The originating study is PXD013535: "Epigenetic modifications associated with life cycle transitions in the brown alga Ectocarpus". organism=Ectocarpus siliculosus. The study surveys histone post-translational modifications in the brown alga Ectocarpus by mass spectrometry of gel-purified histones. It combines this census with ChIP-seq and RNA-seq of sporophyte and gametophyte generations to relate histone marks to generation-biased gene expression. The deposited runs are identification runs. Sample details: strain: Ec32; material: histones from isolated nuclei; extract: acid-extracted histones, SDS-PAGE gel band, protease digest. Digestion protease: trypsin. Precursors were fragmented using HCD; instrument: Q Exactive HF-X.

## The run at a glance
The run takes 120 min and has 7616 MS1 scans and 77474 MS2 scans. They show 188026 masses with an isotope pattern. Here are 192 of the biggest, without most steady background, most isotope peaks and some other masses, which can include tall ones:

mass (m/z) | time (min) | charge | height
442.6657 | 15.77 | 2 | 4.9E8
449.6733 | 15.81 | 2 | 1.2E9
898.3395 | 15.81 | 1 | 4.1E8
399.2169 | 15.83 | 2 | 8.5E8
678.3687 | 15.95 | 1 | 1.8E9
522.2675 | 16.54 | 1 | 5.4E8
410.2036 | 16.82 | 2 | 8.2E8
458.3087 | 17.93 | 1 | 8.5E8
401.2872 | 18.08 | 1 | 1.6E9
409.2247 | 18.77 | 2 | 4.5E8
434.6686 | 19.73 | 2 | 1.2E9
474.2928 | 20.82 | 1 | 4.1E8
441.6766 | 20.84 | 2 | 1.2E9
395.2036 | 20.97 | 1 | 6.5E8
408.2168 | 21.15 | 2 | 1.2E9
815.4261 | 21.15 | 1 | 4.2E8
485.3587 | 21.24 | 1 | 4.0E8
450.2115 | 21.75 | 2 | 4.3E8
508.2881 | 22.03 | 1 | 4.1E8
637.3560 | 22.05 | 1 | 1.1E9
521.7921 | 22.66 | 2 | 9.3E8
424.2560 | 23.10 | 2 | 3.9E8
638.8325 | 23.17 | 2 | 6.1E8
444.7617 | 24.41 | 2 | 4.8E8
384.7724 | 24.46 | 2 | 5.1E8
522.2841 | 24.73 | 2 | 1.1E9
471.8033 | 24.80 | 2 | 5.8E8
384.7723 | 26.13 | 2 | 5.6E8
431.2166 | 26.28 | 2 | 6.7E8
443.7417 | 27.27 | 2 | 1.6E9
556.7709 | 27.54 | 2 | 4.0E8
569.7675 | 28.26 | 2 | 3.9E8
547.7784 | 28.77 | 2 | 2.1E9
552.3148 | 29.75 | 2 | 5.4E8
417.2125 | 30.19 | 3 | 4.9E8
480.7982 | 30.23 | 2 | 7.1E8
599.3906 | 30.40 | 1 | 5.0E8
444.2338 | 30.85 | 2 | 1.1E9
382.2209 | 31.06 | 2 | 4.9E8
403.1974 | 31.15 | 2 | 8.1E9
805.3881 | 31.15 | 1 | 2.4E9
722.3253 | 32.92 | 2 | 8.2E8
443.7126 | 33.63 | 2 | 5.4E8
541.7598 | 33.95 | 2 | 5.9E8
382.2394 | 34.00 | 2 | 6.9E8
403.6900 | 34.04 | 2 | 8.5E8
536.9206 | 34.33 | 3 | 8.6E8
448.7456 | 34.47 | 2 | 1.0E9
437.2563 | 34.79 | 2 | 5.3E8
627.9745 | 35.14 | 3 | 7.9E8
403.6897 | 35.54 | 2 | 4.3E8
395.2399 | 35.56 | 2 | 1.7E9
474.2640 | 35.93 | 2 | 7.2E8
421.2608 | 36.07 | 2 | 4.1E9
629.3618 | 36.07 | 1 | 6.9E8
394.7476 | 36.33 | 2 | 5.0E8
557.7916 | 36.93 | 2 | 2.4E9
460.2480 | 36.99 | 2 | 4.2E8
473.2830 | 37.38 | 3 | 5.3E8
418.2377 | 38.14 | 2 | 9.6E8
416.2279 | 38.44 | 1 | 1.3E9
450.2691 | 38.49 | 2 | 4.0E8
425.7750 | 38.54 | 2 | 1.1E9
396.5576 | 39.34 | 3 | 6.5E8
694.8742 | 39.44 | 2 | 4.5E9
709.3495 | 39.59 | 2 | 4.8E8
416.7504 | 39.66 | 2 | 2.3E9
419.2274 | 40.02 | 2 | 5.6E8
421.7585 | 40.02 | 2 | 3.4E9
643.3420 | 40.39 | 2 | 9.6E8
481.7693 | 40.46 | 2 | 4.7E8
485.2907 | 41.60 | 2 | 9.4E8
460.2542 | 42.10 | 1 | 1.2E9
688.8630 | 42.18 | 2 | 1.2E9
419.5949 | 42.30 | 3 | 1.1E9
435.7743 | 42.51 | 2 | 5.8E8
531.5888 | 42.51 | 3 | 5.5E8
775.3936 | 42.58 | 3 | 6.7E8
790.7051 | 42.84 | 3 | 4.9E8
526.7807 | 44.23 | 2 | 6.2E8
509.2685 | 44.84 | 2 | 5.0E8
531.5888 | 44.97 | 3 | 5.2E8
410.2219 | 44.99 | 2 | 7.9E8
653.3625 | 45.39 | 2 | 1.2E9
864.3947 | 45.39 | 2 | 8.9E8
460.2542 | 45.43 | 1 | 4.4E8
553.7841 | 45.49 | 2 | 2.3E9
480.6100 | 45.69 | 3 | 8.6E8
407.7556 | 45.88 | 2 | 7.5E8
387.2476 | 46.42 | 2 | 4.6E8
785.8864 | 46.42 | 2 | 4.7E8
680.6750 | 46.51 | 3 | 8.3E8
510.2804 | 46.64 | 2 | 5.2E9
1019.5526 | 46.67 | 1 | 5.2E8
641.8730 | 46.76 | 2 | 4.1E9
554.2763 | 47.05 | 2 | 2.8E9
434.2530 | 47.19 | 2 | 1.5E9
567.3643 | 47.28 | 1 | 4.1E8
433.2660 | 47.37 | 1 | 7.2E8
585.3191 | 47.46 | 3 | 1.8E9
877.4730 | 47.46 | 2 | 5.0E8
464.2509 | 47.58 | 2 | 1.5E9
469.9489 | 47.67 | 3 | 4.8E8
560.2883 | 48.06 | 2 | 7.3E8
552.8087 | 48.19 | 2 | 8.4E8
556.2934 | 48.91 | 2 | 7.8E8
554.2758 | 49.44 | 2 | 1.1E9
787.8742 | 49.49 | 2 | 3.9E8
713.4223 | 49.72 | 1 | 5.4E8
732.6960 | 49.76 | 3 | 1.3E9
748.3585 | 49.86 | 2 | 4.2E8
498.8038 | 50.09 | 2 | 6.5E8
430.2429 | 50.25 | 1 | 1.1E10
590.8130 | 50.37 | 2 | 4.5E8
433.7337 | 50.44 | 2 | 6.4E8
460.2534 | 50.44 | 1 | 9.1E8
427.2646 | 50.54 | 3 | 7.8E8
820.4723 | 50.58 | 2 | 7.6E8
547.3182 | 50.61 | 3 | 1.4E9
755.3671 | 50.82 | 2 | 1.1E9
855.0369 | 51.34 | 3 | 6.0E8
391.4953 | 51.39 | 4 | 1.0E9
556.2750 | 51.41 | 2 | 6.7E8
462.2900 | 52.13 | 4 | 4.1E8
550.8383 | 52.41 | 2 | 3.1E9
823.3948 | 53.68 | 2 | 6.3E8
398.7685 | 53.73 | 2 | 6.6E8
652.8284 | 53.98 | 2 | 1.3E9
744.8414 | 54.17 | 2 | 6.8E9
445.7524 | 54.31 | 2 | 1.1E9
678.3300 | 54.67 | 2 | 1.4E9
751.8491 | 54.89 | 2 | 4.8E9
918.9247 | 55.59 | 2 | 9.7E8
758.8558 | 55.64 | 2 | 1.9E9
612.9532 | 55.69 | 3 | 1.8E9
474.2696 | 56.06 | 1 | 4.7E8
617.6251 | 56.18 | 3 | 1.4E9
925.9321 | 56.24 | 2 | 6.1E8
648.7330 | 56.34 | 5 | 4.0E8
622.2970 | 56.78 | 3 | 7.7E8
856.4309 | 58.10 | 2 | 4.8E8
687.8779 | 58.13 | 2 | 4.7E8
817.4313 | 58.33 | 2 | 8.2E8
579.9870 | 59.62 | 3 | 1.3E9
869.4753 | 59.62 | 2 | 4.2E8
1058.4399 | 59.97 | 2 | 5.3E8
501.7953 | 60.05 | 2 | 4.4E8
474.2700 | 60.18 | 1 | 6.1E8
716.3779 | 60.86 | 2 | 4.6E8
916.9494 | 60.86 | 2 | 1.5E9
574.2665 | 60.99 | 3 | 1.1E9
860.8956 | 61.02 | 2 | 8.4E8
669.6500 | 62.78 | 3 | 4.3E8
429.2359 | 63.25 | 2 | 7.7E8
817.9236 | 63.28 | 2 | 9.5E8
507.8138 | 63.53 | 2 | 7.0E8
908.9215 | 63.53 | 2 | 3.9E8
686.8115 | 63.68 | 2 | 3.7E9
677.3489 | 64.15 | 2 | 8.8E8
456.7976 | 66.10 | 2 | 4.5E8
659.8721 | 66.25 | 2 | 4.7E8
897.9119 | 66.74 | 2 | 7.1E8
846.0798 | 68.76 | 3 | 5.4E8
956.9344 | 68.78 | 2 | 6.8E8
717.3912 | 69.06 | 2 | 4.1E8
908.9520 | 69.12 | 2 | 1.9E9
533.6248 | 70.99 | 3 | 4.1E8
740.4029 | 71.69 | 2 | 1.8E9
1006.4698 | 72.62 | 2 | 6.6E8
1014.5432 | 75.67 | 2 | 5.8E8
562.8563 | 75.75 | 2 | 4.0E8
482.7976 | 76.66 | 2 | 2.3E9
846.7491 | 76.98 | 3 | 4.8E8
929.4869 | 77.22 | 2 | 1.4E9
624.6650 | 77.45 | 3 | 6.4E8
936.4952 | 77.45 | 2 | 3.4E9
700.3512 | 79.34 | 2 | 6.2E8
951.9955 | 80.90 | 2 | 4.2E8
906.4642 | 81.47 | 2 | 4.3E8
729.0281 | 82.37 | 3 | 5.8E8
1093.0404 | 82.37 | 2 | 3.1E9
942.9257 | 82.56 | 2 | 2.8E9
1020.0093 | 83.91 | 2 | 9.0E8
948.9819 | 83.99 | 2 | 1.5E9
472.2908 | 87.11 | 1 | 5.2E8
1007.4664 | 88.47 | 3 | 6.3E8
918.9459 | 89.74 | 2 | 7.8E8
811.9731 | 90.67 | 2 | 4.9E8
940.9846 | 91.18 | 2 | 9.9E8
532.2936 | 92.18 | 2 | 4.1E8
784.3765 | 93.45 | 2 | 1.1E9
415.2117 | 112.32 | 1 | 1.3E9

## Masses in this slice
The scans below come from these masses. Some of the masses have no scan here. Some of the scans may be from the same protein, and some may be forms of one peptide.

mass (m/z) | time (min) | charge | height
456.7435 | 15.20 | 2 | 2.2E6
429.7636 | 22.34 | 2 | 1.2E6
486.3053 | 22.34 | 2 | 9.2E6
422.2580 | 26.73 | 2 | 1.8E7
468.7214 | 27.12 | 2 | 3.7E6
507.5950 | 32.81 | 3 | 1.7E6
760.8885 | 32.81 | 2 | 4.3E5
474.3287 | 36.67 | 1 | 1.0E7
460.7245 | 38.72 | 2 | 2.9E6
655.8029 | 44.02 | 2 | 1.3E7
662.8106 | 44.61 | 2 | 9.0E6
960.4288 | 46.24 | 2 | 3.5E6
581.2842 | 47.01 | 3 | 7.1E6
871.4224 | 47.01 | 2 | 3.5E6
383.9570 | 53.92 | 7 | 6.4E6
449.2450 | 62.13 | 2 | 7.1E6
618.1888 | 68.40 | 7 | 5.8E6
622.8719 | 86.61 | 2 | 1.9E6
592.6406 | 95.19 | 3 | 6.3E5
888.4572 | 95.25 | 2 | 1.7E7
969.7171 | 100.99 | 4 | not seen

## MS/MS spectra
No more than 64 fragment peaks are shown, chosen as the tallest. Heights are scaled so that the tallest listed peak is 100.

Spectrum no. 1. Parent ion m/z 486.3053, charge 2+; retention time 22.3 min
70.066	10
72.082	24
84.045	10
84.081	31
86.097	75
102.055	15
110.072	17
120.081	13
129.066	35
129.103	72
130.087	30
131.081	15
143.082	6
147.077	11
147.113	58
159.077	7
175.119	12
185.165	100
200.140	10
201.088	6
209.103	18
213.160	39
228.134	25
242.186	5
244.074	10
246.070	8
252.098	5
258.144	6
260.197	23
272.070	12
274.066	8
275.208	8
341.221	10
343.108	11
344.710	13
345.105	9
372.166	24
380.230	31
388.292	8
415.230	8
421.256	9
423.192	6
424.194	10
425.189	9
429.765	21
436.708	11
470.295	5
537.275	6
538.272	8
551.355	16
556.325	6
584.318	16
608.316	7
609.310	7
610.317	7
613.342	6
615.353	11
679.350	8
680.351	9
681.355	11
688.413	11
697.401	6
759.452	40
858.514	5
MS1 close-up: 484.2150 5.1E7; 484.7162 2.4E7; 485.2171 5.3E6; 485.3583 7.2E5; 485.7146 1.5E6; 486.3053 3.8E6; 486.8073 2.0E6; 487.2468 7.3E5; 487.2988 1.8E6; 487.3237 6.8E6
Annotated peaks:
  147.113 y1 +K
  275.208 y2 +K
  388.292 y3 +L
  551.355 y4 +Y
  688.413 y5 +H
  344.710 y5 2+
  759.452 y6 +A
  380.230 y6 2+
  858.514 y7 +V
  429.765 y7 2+
  213.160 b2 +LV
  421.256 b4 +AH
  584.318 b5 +Y
  697.401 b6 +L
  129.103 y1-H2O
  130.087 y1-NH3
  185.165 a2
  556.325 a5
  209.103 internal AH
  242.186 internal LK
  372.166 internal AHY
  72.082 imm V
  84.081 imm K-NH3
  86.097 imm L/I
  110.072 imm H
Best hit: LVAHYLKK
Match confidence: confident, 99%
Protein: Ribosomal protein L34 (Esi_0100_0097, D8LCD1)

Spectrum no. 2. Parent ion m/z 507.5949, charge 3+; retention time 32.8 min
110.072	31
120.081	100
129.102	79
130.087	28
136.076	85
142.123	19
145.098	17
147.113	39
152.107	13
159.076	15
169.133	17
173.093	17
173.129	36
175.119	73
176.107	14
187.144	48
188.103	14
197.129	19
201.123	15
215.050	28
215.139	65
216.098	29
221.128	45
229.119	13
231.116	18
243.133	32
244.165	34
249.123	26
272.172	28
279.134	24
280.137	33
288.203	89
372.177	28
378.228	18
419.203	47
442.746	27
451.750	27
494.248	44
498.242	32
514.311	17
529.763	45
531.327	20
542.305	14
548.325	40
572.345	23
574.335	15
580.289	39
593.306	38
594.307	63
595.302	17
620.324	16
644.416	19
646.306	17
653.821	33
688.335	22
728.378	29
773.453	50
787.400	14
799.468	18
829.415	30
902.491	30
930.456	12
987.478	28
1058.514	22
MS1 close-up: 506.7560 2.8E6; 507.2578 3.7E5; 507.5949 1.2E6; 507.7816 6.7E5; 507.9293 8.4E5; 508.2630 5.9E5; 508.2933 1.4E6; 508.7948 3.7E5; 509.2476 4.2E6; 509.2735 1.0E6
Annotated peaks:
  175.119 y1 +R
  272.172 y2 +P
  514.311 y4 +NK
  829.415 y7 +GEE
  930.456 y8 +T
  987.478 y9 +G
  494.248 y9 2+
  1058.514 y10 +A
  529.763 y10 2+
  580.289 y11 2+ +T
  653.821 y12 2+ +F
  215.139 b2 +LT
  197.129 b2-H2O
  187.144 a2
  216.098 internal GTG
  120.081 imm F
Best hit: LTFTAGTGEENKPR
Match confidence: confident, 99%
Protein: Tubby C-terminal domain-containing protein (Esi_0039_0140, D7G017)
Likely interfering peptide: IEEIKDLR (2+, m/z 508.29): b2 243.133, y2 288.203, b3 372.177, y4 531.327, b6 728.378, y6 773.453, y7 902.491

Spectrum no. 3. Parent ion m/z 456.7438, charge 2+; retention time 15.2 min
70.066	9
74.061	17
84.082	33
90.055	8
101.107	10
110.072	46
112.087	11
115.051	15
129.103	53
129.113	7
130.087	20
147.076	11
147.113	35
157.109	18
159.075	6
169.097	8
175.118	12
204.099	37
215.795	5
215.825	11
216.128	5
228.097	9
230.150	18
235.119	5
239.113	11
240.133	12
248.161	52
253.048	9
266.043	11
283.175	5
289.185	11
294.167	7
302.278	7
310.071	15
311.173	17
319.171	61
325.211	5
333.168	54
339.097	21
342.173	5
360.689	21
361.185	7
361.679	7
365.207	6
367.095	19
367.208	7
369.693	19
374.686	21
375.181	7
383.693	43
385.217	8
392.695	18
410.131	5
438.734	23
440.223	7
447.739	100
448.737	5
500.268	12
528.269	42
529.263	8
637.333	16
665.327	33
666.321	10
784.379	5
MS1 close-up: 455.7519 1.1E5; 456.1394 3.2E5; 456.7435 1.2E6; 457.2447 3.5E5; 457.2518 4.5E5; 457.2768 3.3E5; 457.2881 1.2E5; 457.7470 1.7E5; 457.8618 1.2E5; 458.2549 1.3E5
Annotated peaks:
  147.113 y1 +K
  248.161 y2 +T
  385.217 y3 +H
  294.167 b2 +RH
  365.207 b3 +A
  528.269 b4 +Y
  665.327 b5 +H
  333.168 b5 2+
  383.693 b6 2+ +T
  129.103 y1-H2O
  130.087 y1-NH3
  230.150 y2-H2O
  367.208 y3-H2O
  369.693 y6-H2O 2+
  374.686 b6-H2O 2+
  375.181 b6-NH3 2+
  129.113 a1
  637.333 a5
  447.739 precursor-H2O 2+
  239.113 internal HT
  74.061 imm T
  84.082 imm K-NH3
  101.107 imm K
  110.072 imm H
  112.087 imm R-NH3
Best hit: RHAYHTK
Match confidence: confident, 98%
Protein: Ribosomal protein L34 (Esi_0100_0097, D8LCD1)

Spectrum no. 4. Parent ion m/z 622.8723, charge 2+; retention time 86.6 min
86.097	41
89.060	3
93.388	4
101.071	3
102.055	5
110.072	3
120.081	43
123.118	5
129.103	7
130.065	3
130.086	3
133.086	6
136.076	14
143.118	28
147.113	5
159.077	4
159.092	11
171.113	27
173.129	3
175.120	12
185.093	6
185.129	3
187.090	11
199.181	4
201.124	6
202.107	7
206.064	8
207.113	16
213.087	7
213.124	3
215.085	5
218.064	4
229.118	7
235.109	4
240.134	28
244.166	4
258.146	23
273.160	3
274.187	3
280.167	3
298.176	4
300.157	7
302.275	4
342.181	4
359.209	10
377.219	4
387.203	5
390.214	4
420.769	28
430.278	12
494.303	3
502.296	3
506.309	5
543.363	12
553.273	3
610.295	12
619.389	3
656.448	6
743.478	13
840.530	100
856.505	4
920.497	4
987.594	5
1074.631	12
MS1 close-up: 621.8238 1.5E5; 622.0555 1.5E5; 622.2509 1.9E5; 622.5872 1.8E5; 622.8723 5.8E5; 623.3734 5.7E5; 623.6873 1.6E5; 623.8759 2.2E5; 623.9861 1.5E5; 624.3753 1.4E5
Annotated peaks:
  175.120 y1 +R
  274.187 y2 +V
  430.278 y4 +GV
  543.363 y5 +L
  656.448 y6 +I
  743.478 y7 +S
  840.530 y8 +P
  420.769 y8 2+
  987.594 y9 +F
  494.303 y9 2+
  1074.631 y10 +S
  171.113 b2 +GL
  258.146 b3 +S
  240.134 b3-H2O
  387.203 b4-H2O
  143.118 a2
  173.129 internal LS-CO
  185.093 internal PS
  201.124 internal LS
  207.113 internal SF-CO
  235.109 internal SF
  280.167 internal PSI-H2O
  298.176 internal PSI
  86.097 imm L/I
  120.081 imm F
Best hit: GLSFPSILGVVR
Match confidence: confident, 99%
Protein: Tubby C-terminal domain-containing protein (Esi_0039_0140, D7G017)

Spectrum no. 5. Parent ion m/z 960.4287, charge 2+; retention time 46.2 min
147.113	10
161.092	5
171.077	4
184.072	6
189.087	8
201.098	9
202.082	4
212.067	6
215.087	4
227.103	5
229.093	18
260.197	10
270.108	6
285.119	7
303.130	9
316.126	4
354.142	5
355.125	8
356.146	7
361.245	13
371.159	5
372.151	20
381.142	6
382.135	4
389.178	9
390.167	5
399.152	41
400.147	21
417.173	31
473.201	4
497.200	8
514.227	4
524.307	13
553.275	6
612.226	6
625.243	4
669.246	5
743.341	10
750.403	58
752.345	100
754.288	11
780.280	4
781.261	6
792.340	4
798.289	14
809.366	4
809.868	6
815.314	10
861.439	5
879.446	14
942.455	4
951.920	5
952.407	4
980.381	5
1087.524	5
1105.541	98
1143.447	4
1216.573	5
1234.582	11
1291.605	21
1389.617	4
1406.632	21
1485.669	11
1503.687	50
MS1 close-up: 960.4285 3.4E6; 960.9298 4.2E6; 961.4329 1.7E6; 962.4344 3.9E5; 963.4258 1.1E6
Annotated peaks: nothing assigned
Best hit: unknown

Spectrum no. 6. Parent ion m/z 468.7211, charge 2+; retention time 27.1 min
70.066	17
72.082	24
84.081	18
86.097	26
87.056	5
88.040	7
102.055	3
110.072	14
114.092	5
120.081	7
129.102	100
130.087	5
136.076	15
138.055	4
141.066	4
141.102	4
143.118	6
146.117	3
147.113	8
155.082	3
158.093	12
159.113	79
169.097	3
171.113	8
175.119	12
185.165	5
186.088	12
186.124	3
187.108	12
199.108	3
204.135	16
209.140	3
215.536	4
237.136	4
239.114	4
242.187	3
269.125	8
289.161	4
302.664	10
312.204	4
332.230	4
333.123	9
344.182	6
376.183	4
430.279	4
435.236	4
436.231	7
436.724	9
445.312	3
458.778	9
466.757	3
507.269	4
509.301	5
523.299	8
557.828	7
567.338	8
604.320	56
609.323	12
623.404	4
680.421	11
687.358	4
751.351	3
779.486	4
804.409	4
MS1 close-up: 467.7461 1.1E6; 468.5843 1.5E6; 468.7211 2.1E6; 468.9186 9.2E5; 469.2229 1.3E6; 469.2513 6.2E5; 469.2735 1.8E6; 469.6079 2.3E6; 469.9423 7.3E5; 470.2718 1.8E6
Annotated peaks:
  175.119 y1 +R
  289.161 y3 +GG
  436.231 y4 +F
  507.269 y5 +A
  604.320 y6 +P
  302.664 y6 2+
  751.351 y7 +M[Oxidation]
  376.183 y7 2+
  186.088 b2 +NA
  333.123 b3 +M[Oxidation]
  687.358 y7-CH4SO
  344.182 y7-CH4SO 2+
  269.125 b3-CH4SO
  87.056 a1
  158.093 a2
  436.724 precursor-CH4SO 2+
  70.066 imm P
  120.081 imm F
Best hit: NAM[Oxidation]PAFGGR
Match confidence: confident, 99%
Protein: Cytochrome c6 (petJ, D1J772)
Likely interfering peptide: YKPTHVIHLAAR (3+, m/z 469.27): y4 430.279, y5 567.338, y6 680.421, y7 779.486

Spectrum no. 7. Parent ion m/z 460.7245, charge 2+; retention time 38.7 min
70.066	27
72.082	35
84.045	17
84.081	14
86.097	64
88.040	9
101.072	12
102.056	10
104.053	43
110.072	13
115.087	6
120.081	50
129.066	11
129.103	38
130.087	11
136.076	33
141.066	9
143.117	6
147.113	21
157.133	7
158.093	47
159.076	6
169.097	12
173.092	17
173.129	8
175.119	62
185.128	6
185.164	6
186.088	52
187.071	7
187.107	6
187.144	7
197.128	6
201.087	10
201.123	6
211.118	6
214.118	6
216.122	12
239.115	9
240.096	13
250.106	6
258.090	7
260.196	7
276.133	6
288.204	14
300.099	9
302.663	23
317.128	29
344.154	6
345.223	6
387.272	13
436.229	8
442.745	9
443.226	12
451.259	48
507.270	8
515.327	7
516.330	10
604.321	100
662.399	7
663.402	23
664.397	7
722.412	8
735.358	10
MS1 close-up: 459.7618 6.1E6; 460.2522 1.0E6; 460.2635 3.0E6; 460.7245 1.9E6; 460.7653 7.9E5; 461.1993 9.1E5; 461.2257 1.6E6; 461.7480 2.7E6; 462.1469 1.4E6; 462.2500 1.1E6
Compared with scan 6, the neutral mass is about 15.99 Da lighter. Shared peaks include that scan's b2, y1, y4, y5, y6 and y6 2+. Shifted by that mass: that scan's b3 to 317.128, y7 to 735.358.
Annotated peaks:
  175.119 y1 +R
  436.229 y4 +FGG
  507.270 y5 +A
  604.321 y6 +P
  302.663 y6 2+
  735.358 y7 +M
  186.088 b2 +NA
  317.128 b3 +M
  300.099 b3-NH3
  158.093 a2
  169.097 internal PA
  276.133 internal AFG
  70.066 imm P
  104.053 imm M
  120.081 imm F
Best hit: NAMPAFGGR
Match confidence: confident, 99%
Protein: Cytochrome c6 (petJ, D1J772)

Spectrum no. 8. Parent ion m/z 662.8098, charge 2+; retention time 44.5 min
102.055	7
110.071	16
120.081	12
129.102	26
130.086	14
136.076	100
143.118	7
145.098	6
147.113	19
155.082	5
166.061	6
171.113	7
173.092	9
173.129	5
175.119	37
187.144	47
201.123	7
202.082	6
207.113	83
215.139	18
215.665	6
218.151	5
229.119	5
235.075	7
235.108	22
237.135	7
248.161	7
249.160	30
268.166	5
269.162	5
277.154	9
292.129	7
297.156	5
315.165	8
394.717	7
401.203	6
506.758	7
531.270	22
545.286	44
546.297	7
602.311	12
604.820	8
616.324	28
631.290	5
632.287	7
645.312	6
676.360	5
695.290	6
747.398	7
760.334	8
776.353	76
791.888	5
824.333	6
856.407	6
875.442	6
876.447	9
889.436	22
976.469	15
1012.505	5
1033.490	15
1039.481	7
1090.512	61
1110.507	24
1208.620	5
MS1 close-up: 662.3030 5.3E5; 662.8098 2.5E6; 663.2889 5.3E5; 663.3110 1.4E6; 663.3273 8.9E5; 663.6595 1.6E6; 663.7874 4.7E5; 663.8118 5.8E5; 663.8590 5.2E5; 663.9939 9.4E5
Annotated peaks:
  175.119 y1 +R
  545.286 y4 +PC[Propionamide]V
  616.324 y5 +A
  776.353 y6 +C[Carbamidomethyl]
  889.436 y7 +L
  976.469 y8 +S
  1033.490 y9 +G
  1090.512 y10 +G
  235.108 b2 +AY
  292.129 b3 +G
  207.113 a2
  173.129 internal SL-CO
  201.123 internal SL
  202.082 internal GGS
  315.165 internal GGSL
  136.076 imm Y
Best hit: AYGGSLC[Carbamidomethyl]APC[Propionamide]VR
Match confidence: likely, 70%
Protein: Ribosomal protein L34 (Esi_0100_0097, D8LCD1), if the peptide is right

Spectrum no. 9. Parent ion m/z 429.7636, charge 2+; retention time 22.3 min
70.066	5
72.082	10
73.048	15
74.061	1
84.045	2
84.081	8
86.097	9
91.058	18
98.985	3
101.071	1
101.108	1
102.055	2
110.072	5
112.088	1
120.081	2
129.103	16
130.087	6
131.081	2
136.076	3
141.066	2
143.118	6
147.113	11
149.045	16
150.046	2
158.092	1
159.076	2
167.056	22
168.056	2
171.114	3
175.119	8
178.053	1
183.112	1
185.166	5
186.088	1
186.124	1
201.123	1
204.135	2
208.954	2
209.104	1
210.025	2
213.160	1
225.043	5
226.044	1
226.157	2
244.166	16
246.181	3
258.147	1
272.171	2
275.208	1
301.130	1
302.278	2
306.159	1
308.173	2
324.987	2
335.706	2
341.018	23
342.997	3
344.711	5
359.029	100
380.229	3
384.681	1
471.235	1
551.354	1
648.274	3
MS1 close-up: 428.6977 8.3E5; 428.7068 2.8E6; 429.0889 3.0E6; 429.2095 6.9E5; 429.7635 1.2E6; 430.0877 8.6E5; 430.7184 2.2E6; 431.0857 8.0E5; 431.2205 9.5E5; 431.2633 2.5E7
Compared with scan 1, this peptide measures about 113.08 Da lighter. The two peak together, so the shorter may have broken off the longer in the ion source. Shared peaks include scan 1's y1, y2, y4, y5 2+ and y6 2+. Shifted by that mass: scan 1's b4 to 308.173 (b3 here), b5 to 471.235 (b4 here).
Annotated peaks:
  147.113 y1 +K
  275.208 y2 +K
  551.354 y4 +YL
  344.711 y5 2+ +H
  380.229 y6 2+ +A
  171.114 b2 +VA
  308.173 b3 +H
  471.235 b4 +Y
  129.103 y1-H2O
  130.087 y1-NH3
  143.118 a2
  72.082 imm V
  84.081 imm K-NH3
  86.097 imm L/I
  101.108 imm K
  110.072 imm H
  136.076 imm Y
Best hit: VAHYLKK
Match confidence: probable, 85%
Protein: Ribosomal protein L34 (Esi_0100_0097, D8LCD1)

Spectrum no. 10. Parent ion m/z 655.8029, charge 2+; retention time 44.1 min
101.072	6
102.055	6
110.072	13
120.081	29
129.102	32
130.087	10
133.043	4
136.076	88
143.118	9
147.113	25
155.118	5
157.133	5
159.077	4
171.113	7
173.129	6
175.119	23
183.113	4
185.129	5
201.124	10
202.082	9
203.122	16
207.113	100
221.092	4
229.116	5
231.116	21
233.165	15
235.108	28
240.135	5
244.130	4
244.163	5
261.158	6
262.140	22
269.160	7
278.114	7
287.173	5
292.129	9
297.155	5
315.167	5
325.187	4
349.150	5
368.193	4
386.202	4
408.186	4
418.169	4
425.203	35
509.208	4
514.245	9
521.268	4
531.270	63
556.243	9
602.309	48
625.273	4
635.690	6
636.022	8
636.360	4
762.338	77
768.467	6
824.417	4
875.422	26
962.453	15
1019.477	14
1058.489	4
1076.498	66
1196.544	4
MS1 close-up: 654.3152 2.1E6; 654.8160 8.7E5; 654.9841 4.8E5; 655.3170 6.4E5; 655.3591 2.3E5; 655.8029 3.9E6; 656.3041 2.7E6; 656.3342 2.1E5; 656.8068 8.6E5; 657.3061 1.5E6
Annotated peaks:
  175.119 y1 +R
  531.270 y4 +PC[Carbamidomethyl]V
  602.309 y5 +A
  762.338 y6 +C[Carbamidomethyl]
  875.422 y7 +L
  962.453 y8 +S
  1019.477 y9 +G
  1076.498 y10 +G
  235.108 b2 +AY
  292.129 b3 +G
  349.150 b4 +G
  514.245 y4-NH3
  1058.489 y10-H2O
  418.169 b5-H2O
  207.113 a2
  173.129 internal SL-CO
  183.113 internal SL-H2O
  201.124 internal SL
  202.082 internal GGS
  221.092 internal YG
  278.114 internal YGG
  315.167 internal GGSL
  133.043 imm C(cam)
  136.076 imm Y
Best hit: AYGGSLC[Carbamidomethyl]APC[Carbamidomethyl]VR
Match confidence: confident, 99%
Protein: Ribosomal protein L34 (Esi_0100_0097, D8LCD1)

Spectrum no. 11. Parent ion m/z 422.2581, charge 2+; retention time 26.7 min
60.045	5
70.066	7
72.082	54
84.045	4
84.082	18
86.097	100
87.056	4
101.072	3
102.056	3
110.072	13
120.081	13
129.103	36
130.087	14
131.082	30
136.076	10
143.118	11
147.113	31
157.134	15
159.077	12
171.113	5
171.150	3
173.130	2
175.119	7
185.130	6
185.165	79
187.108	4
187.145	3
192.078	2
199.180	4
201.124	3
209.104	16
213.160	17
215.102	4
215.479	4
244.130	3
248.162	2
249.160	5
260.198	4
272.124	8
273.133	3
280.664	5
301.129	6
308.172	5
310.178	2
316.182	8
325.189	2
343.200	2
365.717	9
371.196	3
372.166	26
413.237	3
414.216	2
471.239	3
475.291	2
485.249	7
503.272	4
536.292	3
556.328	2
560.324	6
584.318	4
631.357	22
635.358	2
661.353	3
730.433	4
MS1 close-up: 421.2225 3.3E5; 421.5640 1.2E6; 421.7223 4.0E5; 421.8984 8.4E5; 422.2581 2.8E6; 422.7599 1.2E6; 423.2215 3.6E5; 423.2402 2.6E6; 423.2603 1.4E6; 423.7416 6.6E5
Annotated peaks:
  147.113 y1 +K
  260.198 y2 +L
  560.324 y4 +HY
  280.664 y4 2+
  631.357 y5 +A
  316.182 y5 2+
  730.433 y6 +V
  365.717 y6 2+
  213.160 b2 +LV
  584.318 b5 +AHY
  129.103 y1-H2O
  130.087 y1-NH3
  185.165 a2
  556.328 a5
  143.118 internal VA-CO
  171.113 internal VA
  209.104 internal AH
  273.133 internal HY-CO
  301.129 internal HY
  308.172 internal VAH
  372.166 internal AHY
  414.216 internal HYL
  471.239 internal VAHY
  485.249 internal AHYL
  72.082 imm V
  84.082 imm K-NH3
  86.097 imm L/I
  110.072 imm H
  136.076 imm Y
Best hit: LVAHYLK
Match confidence: possible, 45%
Protein: Ribosomal protein L34 (Esi_0100_0097, D8LCD1), if the peptide is right

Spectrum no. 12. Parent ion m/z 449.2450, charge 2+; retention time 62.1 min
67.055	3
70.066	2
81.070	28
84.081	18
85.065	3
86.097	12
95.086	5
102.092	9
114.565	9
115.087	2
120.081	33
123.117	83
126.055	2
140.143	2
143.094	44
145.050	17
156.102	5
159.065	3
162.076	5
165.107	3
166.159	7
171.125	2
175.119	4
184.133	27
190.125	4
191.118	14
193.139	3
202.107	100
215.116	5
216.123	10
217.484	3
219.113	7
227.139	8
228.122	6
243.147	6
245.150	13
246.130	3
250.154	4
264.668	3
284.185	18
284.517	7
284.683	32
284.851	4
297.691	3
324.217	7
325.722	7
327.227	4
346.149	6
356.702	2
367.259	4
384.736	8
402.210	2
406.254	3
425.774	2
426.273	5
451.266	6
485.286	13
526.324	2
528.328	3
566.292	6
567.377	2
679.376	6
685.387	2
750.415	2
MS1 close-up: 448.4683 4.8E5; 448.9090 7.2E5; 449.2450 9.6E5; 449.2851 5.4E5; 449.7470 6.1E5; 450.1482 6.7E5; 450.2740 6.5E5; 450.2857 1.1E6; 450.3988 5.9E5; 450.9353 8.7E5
Annotated peaks:
  175.119 y1 +R
  451.266 y3 +LY
  566.292 y4 +D
  679.376 y5 +I
  750.415 y6 +A
  219.113 b2 +FA
  191.118 a2
  86.097 imm L/I
  120.081 imm F
Best hit: FAIDLYR
Match confidence: likely, 80%
Protein: Imm downregulated 8 (Esi_0104_0070, D7FH21), if the peptide is right

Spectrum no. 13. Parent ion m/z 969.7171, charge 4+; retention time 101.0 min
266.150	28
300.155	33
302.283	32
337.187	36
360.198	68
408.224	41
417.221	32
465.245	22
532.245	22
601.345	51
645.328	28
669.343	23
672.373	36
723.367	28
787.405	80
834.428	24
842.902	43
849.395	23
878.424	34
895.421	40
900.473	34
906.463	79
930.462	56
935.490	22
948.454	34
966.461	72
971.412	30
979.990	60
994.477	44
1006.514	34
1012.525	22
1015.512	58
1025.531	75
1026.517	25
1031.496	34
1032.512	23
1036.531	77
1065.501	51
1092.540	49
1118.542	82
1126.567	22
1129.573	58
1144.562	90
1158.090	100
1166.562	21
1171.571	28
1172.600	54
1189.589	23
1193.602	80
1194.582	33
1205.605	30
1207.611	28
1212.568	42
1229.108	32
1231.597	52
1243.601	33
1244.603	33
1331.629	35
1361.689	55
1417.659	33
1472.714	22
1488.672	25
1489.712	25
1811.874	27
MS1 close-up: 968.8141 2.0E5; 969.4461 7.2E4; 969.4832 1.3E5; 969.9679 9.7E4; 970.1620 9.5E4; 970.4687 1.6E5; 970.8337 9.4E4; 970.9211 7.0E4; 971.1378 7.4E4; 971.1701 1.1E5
Annotated peaks: nothing assigned
Best hit: unidentified

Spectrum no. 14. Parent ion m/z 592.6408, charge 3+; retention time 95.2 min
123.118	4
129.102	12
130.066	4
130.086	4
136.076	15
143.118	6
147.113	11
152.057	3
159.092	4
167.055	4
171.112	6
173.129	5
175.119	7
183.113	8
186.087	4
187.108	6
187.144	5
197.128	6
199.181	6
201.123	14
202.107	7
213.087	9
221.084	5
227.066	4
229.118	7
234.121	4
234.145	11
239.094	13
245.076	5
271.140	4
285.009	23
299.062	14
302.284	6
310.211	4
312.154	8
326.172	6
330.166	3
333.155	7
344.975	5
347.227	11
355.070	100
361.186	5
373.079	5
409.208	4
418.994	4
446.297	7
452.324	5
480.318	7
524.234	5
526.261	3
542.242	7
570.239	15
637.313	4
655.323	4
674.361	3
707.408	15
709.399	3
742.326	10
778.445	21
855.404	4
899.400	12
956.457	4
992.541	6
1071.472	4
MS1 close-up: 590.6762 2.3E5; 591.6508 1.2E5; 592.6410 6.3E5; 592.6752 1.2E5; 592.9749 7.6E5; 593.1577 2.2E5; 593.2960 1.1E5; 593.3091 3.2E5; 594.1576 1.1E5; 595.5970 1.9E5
Annotated peaks:
  147.113 y1 +K
  234.145 y2 +S
  347.227 y3 +L
  446.297 y4 +V
  707.408 y6 +NF
  778.445 y7 +A
  992.541 y9 +DV
  201.123 b2 +LS
  330.166 b3 +E
  542.242 b5 +PD
  655.323 b6 +I
  899.400 b8 +ED
  129.102 y1-H2O
  130.086 y1-NH3
  183.113 b2-H2O
  312.154 b3-H2O
  409.208 b4-H2O
  524.234 b5-H2O
  637.313 b6-H2O
  173.129 a2
  326.172 internal PDI
  333.155 internal ANF
  361.186 internal NFV
  570.239 internal PDIED
Best hit: LSEPDIEDVANFVLSK
Match confidence: confident, 99%
Protein: Cytochrome c6 (petJ, D1J772)

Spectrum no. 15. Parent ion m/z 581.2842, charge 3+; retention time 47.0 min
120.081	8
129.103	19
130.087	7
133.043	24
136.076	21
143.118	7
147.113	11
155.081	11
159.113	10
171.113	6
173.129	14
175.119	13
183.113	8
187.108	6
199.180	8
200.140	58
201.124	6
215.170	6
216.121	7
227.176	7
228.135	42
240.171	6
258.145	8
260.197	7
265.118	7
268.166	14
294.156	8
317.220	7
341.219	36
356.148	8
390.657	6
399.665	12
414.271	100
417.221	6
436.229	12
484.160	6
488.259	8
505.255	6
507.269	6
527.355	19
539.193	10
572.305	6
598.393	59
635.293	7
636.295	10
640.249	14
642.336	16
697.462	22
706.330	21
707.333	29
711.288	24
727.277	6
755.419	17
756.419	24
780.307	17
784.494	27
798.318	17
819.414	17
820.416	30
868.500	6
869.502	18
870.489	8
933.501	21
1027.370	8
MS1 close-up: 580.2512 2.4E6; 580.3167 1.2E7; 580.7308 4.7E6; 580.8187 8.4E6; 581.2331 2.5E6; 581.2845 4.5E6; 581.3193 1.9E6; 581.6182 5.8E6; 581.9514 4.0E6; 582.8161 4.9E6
Annotated peaks:
  147.113 y1 +K
  260.197 y2 +I
  317.220 y3 +G
  159.113 y3 2+
  414.271 y4 +P
  527.355 y5 +L
  598.393 y6 +A
  697.462 y7 +V
  784.494 y8 +S
  294.156 b3 +GVH
  640.249 b6 +C[Carbamidomethyl]AD
  711.288 b7 +A
  356.148 b7 2+
  798.318 b8 +S
  399.665 b8 2+
  130.087 y1-NH3
  780.307 b8-H2O
  390.657 b8-H2O 2+
  1027.370 b10-H2O
  129.103 a2
  143.118 internal VA-CO
  155.081 internal PG
  171.113 internal VA
  187.108 internal SV
  258.145 internal SVA
  268.166 internal LPG
  484.160 internal HC[Carbamidomethyl]AD
  133.043 imm C(cam)
Best hit: GVHC[Carbamidomethyl]ADASC[Carbamidomethyl]SVALPGIK
Match confidence: confident, 99%
Protein: Ribosomal protein L34 (Esi_0100_0097, D8LCD1)
Likely interfering peptide: NLLLAM[Oxidation]AGNAR (2+, m/z 580.32): y1 175.119, b2 228.135, b3 341.219, y4 417.221, y5 488.259, y6 635.293, y7 706.330, y8 819.414

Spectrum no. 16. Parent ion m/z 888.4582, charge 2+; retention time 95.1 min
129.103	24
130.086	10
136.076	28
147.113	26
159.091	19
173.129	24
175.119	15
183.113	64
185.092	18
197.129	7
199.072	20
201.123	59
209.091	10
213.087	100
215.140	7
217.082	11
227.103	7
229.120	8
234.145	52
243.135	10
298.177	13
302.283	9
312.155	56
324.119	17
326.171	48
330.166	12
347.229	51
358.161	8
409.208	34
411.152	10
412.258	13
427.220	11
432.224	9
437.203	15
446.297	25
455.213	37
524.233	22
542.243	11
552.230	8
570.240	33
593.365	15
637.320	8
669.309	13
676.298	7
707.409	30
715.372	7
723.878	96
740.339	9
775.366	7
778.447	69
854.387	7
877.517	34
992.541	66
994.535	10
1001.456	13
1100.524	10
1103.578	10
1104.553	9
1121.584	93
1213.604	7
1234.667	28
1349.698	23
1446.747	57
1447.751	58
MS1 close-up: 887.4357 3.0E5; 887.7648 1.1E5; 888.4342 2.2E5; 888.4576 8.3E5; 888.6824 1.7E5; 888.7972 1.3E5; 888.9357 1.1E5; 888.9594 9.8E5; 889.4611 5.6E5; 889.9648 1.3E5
The same neutral mass as scan 14, in a different charge state and at about the same time. Shared peaks include that scan's b5, y1, y2, y3, y4, y6, y7 and y9.
Annotated peaks:
  147.113 y1 +K
  234.145 y2 +S
  347.229 y3 +L
  446.297 y4 +V
  593.365 y5 +F
  707.409 y6 +N
  778.447 y7 +A
  877.517 y8 +V
  992.541 y9 +D
  1121.584 y10 +E
  1234.667 y11 +I
  1349.698 y12 +D
  1446.747 y13 +P
  723.878 y13 2+
  201.123 b2 +LS
  330.166 b3 +E
  427.220 b4 +P
  542.243 b5 +D
  129.103 y1-H2O
  130.086 y1-NH3
  1103.578 y10-H2O
  1104.553 y10-NH3
  715.372 y13-NH3 2+
  183.113 b2-H2O
  312.155 b3-H2O
  409.208 b4-H2O
  524.233 b5-H2O
  637.320 b6-H2O
  173.129 a2
  185.092 internal PD-CO
  199.072 internal SE-H2O
  209.091 internal EP-H2O
  213.087 internal PD
  215.140 internal IE-CO
  217.082 internal SE
  227.103 internal EP
  229.120 internal DI
  243.135 internal IE
  326.171 internal PDI
  358.161 internal DIE
  432.224 internal VANF
  455.213 internal EPDI
  570.240 internal PDIED
  669.309 internal PDIEDV
  1447.751 y13 isotope
Best hit: LSEPDIEDVANFVLSK
Match confidence: confident, 99%
Protein: Cytochrome c6 (petJ, D1J772)

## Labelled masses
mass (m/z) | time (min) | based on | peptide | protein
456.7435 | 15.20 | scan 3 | RHAYHTK | Ribosomal protein L34 (D8LCD1)
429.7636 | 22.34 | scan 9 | VAHYLKK | Ribosomal protein L34 (D8LCD1)
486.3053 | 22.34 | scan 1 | LVAHYLKK | Ribosomal protein L34 (D8LCD1)
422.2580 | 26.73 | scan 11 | LVAHYLK (only a guess) | Ribosomal protein L34 (D8LCD1), if the peptide is right
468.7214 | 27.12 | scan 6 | NAM[Oxidation]PAFGGR | petJ
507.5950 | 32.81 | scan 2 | LTFTAGTGEENKPR | Tubby C-terminal domain-containing protein (D7G017)
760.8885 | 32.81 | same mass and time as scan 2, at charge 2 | LTFTAGTGEENKPR | Tubby C-terminal domain-containing protein (D7G017)
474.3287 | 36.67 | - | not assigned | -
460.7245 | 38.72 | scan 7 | NAMPAFGGR | petJ
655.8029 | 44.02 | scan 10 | AYGGSLC[Carbamidomethyl]APC[Carbamidomethyl]VR | Ribosomal protein L34 (D8LCD1)
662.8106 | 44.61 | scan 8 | AYGGSLC[Carbamidomethyl]APC[Propionamide]VR (uncertain) | Ribosomal protein L34 (D8LCD1), if the peptide is right
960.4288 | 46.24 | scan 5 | not assigned | -
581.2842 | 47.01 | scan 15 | GVHC[Carbamidomethyl]ADASC[Carbamidomethyl]SVALPGIK | Ribosomal protein L34 (D8LCD1)
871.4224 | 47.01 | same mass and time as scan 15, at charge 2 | GVHC[Carbamidomethyl]ADASC[Carbamidomethyl]SVALPGIK | Ribosomal protein L34 (D8LCD1)
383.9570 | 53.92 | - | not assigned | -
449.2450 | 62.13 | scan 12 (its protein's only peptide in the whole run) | FAIDLYR (uncertain) | Imm downregulated 8 (D7FH21), if the peptide is right (rests on one peptide)
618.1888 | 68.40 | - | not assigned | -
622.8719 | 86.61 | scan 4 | GLSFPSILGVVR | Tubby C-terminal domain-containing protein (D7G017)
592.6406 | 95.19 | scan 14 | LSEPDIEDVANFVLSK | petJ
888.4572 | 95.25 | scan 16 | LSEPDIEDVANFVLSK | petJ
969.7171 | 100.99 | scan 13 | not assigned | -

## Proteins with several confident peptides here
- Scans 1, 3, 9, 10 and 15: 5 peptides of Ribosomal protein L34 (Esi_0100_0097, D8LCD1). These scans cover residues 31-37, 51-58, 62-78 and 98-109 of its 137 residues. Scans 8 and 11 may belong here too.
- Scans 2 and 4: 2 peptides of Tubby C-terminal domain-containing protein (Esi_0039_0140, D7G017). These scans cover residues 161-172 and 183-196 of its 553 residues.
- Scans 6, 7, 14 and 16: 2 peptides of Cytochrome c6 (petJ, D1J772). These scans cover residues 80-104 of its 110 residues.